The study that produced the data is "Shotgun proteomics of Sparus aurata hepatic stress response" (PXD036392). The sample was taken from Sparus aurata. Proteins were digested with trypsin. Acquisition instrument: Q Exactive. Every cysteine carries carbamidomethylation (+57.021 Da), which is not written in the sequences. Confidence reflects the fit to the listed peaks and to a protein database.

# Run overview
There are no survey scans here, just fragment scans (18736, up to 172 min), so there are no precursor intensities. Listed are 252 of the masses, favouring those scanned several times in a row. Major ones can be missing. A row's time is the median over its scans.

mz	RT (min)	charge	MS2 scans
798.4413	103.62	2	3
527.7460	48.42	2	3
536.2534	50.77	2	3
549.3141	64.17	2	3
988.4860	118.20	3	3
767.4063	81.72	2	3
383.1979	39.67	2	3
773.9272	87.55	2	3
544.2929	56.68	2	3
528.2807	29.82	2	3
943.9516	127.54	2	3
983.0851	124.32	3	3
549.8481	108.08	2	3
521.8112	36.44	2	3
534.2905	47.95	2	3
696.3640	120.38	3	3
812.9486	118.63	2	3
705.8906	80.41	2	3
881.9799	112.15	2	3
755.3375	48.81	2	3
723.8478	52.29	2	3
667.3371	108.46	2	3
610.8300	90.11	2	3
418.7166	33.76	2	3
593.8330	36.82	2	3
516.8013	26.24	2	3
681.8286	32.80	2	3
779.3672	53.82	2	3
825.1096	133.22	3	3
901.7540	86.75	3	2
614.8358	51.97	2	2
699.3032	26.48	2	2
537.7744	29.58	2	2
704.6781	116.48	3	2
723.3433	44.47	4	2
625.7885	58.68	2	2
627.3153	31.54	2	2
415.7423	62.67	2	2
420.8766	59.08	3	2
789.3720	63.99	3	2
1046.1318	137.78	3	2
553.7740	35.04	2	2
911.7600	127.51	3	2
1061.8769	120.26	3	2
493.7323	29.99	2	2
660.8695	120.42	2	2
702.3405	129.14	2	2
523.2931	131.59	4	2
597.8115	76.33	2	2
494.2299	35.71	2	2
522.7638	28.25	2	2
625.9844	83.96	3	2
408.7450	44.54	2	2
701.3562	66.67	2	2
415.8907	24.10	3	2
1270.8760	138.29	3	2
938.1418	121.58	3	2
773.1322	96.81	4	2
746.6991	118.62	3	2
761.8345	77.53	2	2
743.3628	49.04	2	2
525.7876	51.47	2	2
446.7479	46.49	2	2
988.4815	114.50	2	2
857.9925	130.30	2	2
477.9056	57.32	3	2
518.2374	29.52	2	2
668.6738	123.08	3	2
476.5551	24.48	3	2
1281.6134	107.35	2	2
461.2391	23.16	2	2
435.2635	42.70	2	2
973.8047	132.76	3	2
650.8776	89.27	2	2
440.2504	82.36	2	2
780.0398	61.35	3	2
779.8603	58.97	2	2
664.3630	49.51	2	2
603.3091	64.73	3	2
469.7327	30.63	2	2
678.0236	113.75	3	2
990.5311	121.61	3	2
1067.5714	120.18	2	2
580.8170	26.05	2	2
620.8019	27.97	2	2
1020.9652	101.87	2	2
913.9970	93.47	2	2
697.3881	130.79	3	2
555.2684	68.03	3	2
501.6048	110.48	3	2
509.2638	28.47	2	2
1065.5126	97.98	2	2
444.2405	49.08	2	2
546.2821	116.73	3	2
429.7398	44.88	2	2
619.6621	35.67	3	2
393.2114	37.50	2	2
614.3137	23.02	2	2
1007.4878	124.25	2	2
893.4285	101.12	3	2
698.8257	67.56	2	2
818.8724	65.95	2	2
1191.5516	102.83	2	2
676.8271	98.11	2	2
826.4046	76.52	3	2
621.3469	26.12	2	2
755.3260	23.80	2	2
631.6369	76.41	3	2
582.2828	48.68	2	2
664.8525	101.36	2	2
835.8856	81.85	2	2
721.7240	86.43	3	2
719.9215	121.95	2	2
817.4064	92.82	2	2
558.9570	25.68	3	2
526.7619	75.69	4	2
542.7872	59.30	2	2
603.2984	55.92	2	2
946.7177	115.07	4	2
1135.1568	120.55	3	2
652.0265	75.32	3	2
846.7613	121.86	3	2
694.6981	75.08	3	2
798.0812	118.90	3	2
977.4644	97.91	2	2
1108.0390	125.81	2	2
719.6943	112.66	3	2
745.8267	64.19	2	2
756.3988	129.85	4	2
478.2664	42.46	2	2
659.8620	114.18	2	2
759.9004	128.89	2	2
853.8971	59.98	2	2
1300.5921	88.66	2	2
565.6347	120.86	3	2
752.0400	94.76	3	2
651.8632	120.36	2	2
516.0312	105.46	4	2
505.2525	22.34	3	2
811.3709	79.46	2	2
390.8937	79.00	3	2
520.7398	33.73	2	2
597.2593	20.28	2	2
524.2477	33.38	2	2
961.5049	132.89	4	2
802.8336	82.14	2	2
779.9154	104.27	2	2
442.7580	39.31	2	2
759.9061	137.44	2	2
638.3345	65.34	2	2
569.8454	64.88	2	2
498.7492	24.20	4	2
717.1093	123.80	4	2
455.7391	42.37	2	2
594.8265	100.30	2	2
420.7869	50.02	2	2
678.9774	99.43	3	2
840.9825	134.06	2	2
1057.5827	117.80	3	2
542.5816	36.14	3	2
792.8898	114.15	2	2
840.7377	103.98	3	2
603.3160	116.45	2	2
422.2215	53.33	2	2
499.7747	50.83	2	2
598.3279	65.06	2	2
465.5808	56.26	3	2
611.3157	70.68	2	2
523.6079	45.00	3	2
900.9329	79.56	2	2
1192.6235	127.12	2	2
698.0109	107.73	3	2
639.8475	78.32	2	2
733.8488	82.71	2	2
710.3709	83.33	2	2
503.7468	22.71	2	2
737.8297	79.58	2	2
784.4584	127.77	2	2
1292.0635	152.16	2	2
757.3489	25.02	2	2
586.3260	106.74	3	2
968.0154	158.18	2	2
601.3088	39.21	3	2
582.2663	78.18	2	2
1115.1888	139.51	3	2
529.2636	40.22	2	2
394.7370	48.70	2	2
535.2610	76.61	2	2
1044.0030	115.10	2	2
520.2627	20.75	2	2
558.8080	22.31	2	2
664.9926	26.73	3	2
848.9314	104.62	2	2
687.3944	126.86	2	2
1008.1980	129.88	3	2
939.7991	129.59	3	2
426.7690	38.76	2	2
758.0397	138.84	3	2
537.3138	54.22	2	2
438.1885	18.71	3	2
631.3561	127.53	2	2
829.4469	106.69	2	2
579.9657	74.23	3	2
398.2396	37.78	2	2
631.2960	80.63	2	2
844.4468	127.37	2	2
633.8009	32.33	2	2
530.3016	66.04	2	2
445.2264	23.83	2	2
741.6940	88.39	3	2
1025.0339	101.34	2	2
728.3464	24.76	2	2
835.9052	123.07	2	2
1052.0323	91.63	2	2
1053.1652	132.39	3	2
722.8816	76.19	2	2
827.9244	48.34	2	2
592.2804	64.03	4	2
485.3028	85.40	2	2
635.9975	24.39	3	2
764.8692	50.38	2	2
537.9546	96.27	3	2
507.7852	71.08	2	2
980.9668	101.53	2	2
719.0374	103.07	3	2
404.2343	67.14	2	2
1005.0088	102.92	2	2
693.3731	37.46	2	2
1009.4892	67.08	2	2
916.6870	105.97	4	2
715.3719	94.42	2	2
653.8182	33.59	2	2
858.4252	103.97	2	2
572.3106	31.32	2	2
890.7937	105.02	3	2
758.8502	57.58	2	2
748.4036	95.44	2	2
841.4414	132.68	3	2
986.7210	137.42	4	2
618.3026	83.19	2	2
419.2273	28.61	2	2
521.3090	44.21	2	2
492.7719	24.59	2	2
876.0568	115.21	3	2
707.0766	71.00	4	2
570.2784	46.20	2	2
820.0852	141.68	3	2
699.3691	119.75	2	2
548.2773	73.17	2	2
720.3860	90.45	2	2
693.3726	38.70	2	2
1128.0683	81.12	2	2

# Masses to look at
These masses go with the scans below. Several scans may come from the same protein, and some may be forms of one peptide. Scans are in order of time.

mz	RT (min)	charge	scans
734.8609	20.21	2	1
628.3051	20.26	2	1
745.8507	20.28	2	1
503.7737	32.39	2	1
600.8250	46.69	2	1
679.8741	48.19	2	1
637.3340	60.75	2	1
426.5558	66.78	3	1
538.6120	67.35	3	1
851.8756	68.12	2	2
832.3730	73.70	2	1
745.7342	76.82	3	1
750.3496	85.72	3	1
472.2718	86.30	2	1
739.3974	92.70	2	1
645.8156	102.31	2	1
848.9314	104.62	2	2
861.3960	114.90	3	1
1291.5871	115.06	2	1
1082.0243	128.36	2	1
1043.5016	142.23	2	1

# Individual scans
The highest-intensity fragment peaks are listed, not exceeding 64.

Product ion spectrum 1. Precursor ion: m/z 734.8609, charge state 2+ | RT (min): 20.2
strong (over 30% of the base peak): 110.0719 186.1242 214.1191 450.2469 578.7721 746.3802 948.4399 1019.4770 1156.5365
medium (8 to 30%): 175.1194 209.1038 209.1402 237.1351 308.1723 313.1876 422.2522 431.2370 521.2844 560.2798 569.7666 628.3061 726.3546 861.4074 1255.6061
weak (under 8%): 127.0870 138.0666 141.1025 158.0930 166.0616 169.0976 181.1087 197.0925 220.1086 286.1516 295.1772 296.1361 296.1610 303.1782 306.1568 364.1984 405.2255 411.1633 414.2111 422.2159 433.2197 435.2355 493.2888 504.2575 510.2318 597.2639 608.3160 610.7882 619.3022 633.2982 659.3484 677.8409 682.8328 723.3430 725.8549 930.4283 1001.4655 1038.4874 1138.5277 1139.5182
Putative IDs:
1. NVVHASDSVEGAQR [0.99]
Peak labels:
  175.1194 y1
  303.1782 y2
  431.2370 y4
  560.2798 y5
  659.3484 y6
  746.3802 y7
  861.4074 y8
  948.4399 y9
  1019.4770 y10
  1156.5365 y11
  578.7721 y11^2+
  1255.6061 y12
  628.3061 y12^2+
  677.8409 y13^2+
  214.1191 b2
  313.1876 b3
  450.2469 b4
  521.2844 b5
  608.3160 b6
  723.3430 b7
  1038.4874 b10
  158.0930 y1-NH3
  286.1516 y2-NH3
  414.2111 y4-NH3
  930.4283 y9-H2O
  1001.4655 y10-H2O
  1138.5277 y11-H2O
  1139.5182 y11-NH3
  569.7666 y11-H2O^2+
  619.3022 y12-H2O^2+
  197.0925 b2-NH3
  295.1772 b3-H2O
  296.1610 b3-NH3
  433.2197 b4-NH3
  504.2575 b5-NH3
  186.1242 a2
  422.2522 a4
  493.2888 a5
  725.8549 prec-H2O^2+
  726.3546 prec-NH3^2+
  181.1087 int(HA-CO)
  209.1038 int(HA)
  209.1402 int(VH-CO)
  237.1351 int(VH)
  296.1361 int(HAS)
  308.1723 int(VHA)
  411.1633 int(HASD)
  110.0719 imm(H)

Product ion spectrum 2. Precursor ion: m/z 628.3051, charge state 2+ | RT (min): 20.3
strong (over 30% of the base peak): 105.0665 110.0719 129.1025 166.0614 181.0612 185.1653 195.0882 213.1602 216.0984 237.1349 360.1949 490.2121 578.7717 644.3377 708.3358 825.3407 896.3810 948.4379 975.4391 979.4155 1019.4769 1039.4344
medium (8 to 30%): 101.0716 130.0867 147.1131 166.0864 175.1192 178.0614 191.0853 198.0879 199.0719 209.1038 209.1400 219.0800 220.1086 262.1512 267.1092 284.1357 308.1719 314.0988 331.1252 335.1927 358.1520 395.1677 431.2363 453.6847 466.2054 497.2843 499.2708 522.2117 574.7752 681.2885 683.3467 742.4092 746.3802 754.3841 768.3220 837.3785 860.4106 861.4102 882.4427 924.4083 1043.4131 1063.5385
Relative to scan 1, the neutral mass is about 213.11 Da lighter. Shared peaks include scan 1's y1, y4, y7, y8, y9, y10 and y11^2+. Moved by the same mass: that scan's b4 to 237.1349 (b2 here), b5 to 308.1719 (b3 here).
Putative IDs:
1. VHASDSVEGAQR [0.99]
Peak labels:
  175.1192 y1
  431.2363 y4
  746.3802 y7
  861.4102 y8
  948.4379 y9
  1019.4769 y10
  578.7717 y11^2+
  237.1349 b2
  308.1719 b3
  466.2054 y9-NH3^2+
  209.1400 a2
  101.0716 imm(Q)
  110.0719 imm(H)

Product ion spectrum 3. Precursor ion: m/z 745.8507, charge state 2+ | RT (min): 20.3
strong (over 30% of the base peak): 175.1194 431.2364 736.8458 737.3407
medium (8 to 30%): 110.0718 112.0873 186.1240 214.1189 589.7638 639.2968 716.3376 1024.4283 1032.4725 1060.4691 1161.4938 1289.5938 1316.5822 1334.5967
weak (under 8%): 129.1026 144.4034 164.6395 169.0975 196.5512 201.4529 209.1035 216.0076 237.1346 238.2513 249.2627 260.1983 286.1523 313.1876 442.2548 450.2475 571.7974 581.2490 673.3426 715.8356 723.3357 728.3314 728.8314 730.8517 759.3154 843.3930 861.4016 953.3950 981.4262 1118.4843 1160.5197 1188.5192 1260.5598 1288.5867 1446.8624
Compared with scan 1, this peptide measures about 21.98 Da heavier. Shared peaks include scan 1's b2, b3, b4, y1 and y4. Moved by the same mass, divided by the ion's charge: that scan's b10 to 1060.4691, y11^2+ to 589.7638, y12^2+ to 639.2968.
Putative IDs:
1. NVVHASDSVEGAQR with a sodium ion in place of a proton (+21.982 Da) (unlocalised) [0.90]
Peak labels:
  175.1194 y1
  431.2364 y4
  589.7638 y11^2+
  639.2968 y12^2+
  214.1189 b2
  313.1876 b3
  450.2475 b4
  1060.4691 b10
  1188.5192 b12
  1316.5822 b13
  286.1523 y2-NH3
  953.3950 y9-NH3
  1024.4283 y10-NH3
  1161.4938 y11-NH3
  581.2490 y11-NH3^2+
  1260.5598 y12-NH3
  186.1240 a2
  1032.4725 a10
  1288.5867 a13
  736.8458 prec-H2O^2+
  737.3407 prec-NH3^2+
  209.1035 int(HA)
  237.1346 int(VH)
  110.0718 imm(H)
  112.0873 imm(R-NH3)
  1289.5938 a13 isotope

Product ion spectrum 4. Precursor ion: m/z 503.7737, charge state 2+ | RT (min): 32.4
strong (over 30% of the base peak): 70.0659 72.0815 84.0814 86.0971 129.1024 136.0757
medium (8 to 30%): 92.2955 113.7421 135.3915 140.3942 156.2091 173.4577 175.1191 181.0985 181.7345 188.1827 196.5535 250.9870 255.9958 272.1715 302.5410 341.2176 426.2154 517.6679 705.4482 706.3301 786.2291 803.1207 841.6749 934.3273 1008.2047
Putative IDs: not identified

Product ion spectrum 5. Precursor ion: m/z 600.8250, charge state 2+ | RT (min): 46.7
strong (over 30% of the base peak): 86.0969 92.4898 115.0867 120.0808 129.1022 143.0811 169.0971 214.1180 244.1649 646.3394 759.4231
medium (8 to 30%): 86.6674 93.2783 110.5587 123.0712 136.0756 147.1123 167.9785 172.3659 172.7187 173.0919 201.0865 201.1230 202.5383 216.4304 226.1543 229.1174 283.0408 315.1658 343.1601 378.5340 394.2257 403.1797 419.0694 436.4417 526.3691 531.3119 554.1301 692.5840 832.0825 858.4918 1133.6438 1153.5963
Putative IDs:
1. AAAEVIDSTVPK [0.99]
Peak labels:
  147.1123 y1
  244.1649 y2
  531.3119 y5
  646.3394 y6
  759.4231 y7
  858.4918 y8
  143.0811 b2
  214.1180 b3
  343.1601 b4
  129.1022 y1-H2O
  226.1543 y2-H2O
  115.0867 a2
  315.1658 a4
  173.0919 int(AE-CO)
  201.0865 int(AE)
  201.1230 int(TV)
  229.1174 int(EV)
  403.1797 int(DSTV)
  86.0969 imm(L/I)

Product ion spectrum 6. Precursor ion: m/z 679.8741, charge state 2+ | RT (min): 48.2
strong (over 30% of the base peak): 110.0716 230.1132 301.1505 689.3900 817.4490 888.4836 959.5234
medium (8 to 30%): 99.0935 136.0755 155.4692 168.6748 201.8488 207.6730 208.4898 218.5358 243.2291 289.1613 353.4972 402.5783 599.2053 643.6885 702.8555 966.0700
Putative IDs:
1. TGAAVAAQSSILNR [0.99]
Peak labels:
  289.1613 y2
  689.3900 y6
  817.4490 y7
  888.4836 y8
  959.5234 y9
  230.1132 b3
  301.1505 b4

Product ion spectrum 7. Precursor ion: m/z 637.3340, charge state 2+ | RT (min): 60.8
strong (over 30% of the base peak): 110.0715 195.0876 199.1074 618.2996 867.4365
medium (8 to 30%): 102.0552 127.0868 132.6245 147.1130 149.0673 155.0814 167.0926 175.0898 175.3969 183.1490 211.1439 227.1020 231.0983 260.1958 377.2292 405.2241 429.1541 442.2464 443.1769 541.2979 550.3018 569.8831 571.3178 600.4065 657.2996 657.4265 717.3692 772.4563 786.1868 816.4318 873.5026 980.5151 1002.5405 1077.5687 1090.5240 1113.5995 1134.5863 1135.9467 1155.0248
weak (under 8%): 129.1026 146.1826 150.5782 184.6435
Putative IDs:
1. SSPETDGVLQLK [0.99]
Peak labels:
  147.1130 y1
  260.1958 y2
  600.4065 y5
  657.4265 y6
  772.4563 y7
  873.5026 y8
  1002.5405 y9
  550.3018 y10^2+
  129.1026 y1-H2O
  541.2979 y10-H2O^2+
  102.0552 imm(E)

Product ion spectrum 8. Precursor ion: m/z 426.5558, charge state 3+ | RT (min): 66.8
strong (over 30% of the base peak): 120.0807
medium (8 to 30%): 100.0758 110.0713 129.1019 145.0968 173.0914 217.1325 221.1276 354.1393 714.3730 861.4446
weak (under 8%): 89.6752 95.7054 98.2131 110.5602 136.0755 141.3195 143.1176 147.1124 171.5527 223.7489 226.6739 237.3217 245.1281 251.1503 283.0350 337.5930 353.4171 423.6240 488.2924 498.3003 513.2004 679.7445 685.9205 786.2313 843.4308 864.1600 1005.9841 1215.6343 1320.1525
Putative IDs:
1. ATFPFSEHLTK [0.99]
Peak labels:
  147.1124 y1
  498.3003 y4
  714.3730 y6
  861.4446 y7
  173.0914 b2
  129.1019 y1-H2O
  843.4308 y7-H2O
  145.0968 a2
  217.1325 int(FP-CO)
  245.1281 int(FP)
  251.1503 int(HL)
  354.1393 int(SEH)
  110.0713 imm(H)
  120.0807 imm(F)

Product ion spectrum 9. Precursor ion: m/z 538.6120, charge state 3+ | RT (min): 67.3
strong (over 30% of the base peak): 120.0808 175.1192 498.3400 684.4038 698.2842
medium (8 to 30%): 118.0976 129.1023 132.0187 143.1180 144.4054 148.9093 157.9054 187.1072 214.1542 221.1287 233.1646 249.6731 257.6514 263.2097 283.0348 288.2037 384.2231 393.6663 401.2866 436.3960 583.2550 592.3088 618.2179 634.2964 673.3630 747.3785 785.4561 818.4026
Putative IDs:
1. EPMKDDLTGEPLIR [0.90]
Peak labels:
  175.1192 y1
  288.2037 y2
  401.2866 y3
  498.3400 y4
  249.6731 y4^2+
  684.4038 y6
  785.4561 y7
  384.2231 y7-H2O^2+
  583.2550 b5-H2O
  698.2842 b6-H2O

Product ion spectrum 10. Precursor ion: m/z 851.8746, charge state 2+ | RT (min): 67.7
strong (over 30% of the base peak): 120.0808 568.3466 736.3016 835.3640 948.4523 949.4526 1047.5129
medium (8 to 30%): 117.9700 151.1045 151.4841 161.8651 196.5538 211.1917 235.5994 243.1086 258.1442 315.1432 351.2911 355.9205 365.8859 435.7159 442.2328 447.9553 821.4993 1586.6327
Putative IDs:
1. SSFSSCVLVSEEDEK [0.90]
Peak labels:
  736.3016 y6
  835.3640 y7
  948.4523 y8
  1047.5129 y9
  258.1442 y2-H2O
  949.4526 b9-H2O
  120.0808 imm(F)

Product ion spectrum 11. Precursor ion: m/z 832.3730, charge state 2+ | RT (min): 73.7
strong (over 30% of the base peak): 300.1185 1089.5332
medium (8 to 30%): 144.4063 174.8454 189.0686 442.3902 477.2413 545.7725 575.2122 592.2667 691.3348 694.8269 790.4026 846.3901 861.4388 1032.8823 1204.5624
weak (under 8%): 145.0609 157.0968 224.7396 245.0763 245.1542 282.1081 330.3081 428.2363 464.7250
Putative IDs:
1. MGSPSDPMAVVDSNTR [0.99]
Peak labels:
  477.2413 y4
  592.2667 y5
  691.3348 y6
  790.4026 y7
  861.4388 y8
  1089.5332 y10
  1204.5624 y11
  694.8269 y13^2+
  189.0686 b2
  575.2122 b6
  145.0609 int(GS)
  282.1081 int(PSD-H2O)
  300.1185 int(PSD)

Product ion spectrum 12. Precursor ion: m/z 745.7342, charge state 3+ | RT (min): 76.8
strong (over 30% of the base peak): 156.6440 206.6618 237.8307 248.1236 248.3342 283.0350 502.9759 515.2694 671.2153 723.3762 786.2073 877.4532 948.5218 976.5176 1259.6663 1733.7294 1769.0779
Putative IDs:
1. GRPPLSDPGVPVYRPATLNTQ [0.60]
Peak labels:
  248.1236 y2
  1259.6663 y11
  723.3762 b7
  877.4532 b9
  976.5176 b10
  948.5218 a10

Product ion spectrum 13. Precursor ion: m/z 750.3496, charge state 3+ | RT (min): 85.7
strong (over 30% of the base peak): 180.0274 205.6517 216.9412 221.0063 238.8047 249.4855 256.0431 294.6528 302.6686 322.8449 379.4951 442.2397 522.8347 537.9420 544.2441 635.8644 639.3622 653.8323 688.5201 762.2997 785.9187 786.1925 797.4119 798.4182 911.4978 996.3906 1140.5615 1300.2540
Putative IDs:
1. SDREPLVIDDIAYDNENDR [0.60]
Peak labels:
  762.2997 y6
  996.3906 y8
  797.4119 b7
  1140.5615 b10
  653.8323 b12-H2O^2+

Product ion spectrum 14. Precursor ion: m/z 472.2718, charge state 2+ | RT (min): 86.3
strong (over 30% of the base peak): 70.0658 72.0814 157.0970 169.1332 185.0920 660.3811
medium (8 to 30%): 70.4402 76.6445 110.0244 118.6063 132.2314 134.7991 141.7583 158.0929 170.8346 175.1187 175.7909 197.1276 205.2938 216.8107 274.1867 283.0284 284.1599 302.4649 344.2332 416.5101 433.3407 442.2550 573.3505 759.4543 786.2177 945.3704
Putative IDs:
1. SPVSWLVR [0.99]
Peak labels:
  175.1187 y1
  274.1867 y2
  573.3505 y4
  660.3811 y5
  759.4543 y6
  185.0920 b2
  284.1599 b3
  158.0929 y1-NH3
  157.0970 a2
  169.1332 int(PV-CO)
  197.1276 int(PV)
  70.0658 imm(P)
  72.0814 imm(V)

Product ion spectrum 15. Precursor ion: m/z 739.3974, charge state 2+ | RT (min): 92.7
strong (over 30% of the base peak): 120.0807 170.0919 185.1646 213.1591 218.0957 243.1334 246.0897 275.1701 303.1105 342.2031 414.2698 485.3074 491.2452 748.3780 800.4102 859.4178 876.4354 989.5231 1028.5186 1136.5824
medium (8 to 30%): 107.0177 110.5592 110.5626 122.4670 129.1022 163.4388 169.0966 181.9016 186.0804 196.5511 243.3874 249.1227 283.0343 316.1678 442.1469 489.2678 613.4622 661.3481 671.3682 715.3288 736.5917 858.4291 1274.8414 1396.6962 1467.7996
Putative IDs:
1. VLEFIQSGISEGAK [0.99]
Peak labels:
  275.1701 y3
  491.2452 y5
  661.3481 y7
  748.3780 y8
  876.4354 y9
  989.5231 y10
  1136.5824 y11
  213.1591 b2
  342.2031 b3
  489.2678 b4
  129.1022 y1-H2O
  858.4291 y9-H2O
  859.4178 y9-NH3
  800.4102 b7-NH3
  185.1646 a2
  243.1334 int(LE)
  120.0807 imm(F)

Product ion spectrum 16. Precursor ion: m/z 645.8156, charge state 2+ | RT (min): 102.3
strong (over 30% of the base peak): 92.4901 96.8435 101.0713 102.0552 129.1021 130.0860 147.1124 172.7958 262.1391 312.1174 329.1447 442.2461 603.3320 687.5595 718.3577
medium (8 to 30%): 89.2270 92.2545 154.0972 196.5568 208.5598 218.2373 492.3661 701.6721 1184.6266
Putative IDs:
1. QAEMLDDLLDK [0.99]
Peak labels:
  147.1124 y1
  262.1391 y2
  603.3320 y5
  718.3577 y6
  329.1447 b3
  129.1021 y1-H2O
  130.0860 y1-NH3
  312.1174 b3-NH3
  101.0713 a1
  102.0552 imm(E)

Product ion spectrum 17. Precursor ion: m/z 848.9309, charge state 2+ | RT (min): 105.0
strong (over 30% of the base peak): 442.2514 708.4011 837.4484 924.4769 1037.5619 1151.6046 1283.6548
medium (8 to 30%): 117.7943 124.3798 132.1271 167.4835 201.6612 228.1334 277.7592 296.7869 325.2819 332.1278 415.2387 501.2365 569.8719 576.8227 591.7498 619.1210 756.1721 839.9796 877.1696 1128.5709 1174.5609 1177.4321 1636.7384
Putative IDs:
1. IATEMNLSETAFITR [0.90]
Peak labels:
  708.4011 y6
  837.4484 y7
  924.4769 y8
  1037.5619 y9
  1151.6046 y10

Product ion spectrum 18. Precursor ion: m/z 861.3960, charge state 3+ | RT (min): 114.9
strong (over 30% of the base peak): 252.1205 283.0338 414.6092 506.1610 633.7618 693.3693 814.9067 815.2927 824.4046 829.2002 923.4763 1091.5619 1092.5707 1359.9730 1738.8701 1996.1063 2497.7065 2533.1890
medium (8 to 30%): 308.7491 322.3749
Putative IDs:
1. LENGPTNVGDEYSDPAVMNYLGAR [0.60]
Peak labels:
  693.3693 y6
  824.4046 y7
  923.4763 y8
  1091.5619 y10
  1092.5707 y10 isotope

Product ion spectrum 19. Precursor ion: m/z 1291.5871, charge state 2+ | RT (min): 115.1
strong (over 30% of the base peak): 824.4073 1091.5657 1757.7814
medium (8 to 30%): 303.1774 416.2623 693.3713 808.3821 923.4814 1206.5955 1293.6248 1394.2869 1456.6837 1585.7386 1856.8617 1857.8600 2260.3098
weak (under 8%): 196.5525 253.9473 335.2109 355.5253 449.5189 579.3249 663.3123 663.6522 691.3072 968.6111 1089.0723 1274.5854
Putative IDs:
1. LENGPTNVGDEYSDPAVMNYLGAR [0.90]
Peak labels:
  303.1774 y3
  416.2623 y4
  579.3249 y5
  693.3713 y6
  824.4073 y7
  923.4814 y8
  1091.5657 y10
  1206.5955 y11
  1293.6248 y12
  1456.6837 y13
  1585.7386 y14
  1757.7814 y16
  1856.8617 y17
  808.3821 b8-NH3
  1857.8600 y17 isotope

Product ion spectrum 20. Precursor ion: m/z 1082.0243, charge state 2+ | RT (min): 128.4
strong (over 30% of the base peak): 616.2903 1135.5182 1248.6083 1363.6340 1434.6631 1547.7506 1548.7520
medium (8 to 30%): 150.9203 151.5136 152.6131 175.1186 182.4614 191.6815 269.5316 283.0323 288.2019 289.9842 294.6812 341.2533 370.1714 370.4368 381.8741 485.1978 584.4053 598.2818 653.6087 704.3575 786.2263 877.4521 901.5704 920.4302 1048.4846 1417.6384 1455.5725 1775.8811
Putative IDs:
1. AGSATDLIADLSQSEASEELR [0.99]
Peak labels:
  175.1186 y1
  288.2019 y2
  704.3575 y6
  920.4302 y8
  1048.4846 y9
  1135.5182 y10
  1248.6083 y11
  1363.6340 y12
  1434.6631 y13
  1547.7506 y14
  1775.8811 y16
  616.2903 b7
  1417.6384 y13-NH3
  370.1714 b5-H2O
  485.1978 b6-H2O
  598.2818 b7-H2O
  1548.7520 y14 isotope

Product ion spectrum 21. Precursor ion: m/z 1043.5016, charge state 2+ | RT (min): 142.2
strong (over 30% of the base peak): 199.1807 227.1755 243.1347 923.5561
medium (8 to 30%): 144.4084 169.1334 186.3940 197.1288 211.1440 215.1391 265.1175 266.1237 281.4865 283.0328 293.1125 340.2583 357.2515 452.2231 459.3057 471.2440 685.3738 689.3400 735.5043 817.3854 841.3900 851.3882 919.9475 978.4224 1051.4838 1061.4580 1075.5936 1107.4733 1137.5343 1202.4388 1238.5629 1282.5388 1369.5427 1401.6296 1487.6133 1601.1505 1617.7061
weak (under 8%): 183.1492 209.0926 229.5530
Putative IDs:
1. LLLEDTYTSGAHVDFYEL [0.90]
Peak labels:
  1137.5343 y10
  1238.5629 y11
  1401.6296 y12
  1617.7061 y14
  227.1755 b2
  340.2583 b3
  685.3738 b6
  243.1347 y2-H2O
  199.1807 a2
  265.1175 int(TY)
  266.1237 int(GAH)
  293.1125 int(YE)
  471.2440 int(LLED)

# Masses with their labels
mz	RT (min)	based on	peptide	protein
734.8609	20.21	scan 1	NVVHASDSVEGAQR	NME4
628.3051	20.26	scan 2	VHASDSVEGAQR	NME4
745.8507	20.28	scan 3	NVVHASDSVEGAQR with a sodium ion in place of a proton (+21.982 Da); the site is not settled	NME4
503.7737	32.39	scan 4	unassigned	-
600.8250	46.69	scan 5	AAAEVIDSTVPK	N-acylethanolamine-hydrolyzing acid amidase (A0A671X4U9)
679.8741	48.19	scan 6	TGAAVAAQSSILNR	SQOR
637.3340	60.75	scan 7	SSPETDGVLQLK	Zgc:136472 (A0A671XCP7)
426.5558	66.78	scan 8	ATFPFSEHLTK	MTTP
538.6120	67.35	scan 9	EPMKDDLTGEPLIR	AK2
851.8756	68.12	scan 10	SSFSSCVLVSEEDEK	fbp1b
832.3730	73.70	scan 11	MGSPSDPMAVVDSNTR	CHDH
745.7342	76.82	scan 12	GRPPLSDPGVPVYRPATLNTQ (uncertain)	CHDH, if the peptide is right
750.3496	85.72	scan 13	SDREPLVIDDIAYDNENDR (uncertain)	Metalloendopeptidase (A0A671XG91), if the peptide is right
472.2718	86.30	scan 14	SPVSWLVR	N-acylethanolamine-hydrolyzing acid amidase (A0A671X4U9)
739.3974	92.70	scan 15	VLEFIQSGISEGAK	ALDH1A2
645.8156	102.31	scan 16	QAEMLDDLLDK	AK2
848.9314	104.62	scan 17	IATEMNLSETAFITR	PBLD
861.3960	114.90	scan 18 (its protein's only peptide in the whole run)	LENGPTNVGDEYSDPAVMNYLGAR (uncertain)	Uncharacterized protein (A0A671XAA4), if the peptide is right (rests on one peptide)
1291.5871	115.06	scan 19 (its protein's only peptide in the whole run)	LENGPTNVGDEYSDPAVMNYLGAR	Uncharacterized protein (A0A671XAA4) (rests on one peptide)
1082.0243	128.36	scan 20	AGSATDLIADLSQSEASEELR	Zgc:136472 (A0A671XCP7)
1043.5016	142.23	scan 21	LLLEDTYTSGAHVDFYEL	SPR

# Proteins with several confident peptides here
- Scans 1, 2 and 3: 2 peptides of Nucleoside diphosphate kinase (NME4, A0A671W9T0). These scans cover residues 155-168 of its 193 residues.
- Scans 5 and 14: 2 peptides of N-acylethanolamine-hydrolyzing acid amidase (LOC115582598, A0A671X4U9). These scans cover residues 52-63 and 205-212 of its 352 residues.
- Scans 7 and 20: 2 peptides of Zgc:136472 (zgc:136472, A0A671XCP7). These scans cover residues 31-42 and 143-163 of its 517 residues.
- Scans 9 and 16: 2 peptides of Adenylate kinase 2, mitochondrial (AK2, A0A671XBJ9). These scans cover residues 109-119 and 163-176 of its 243 residues.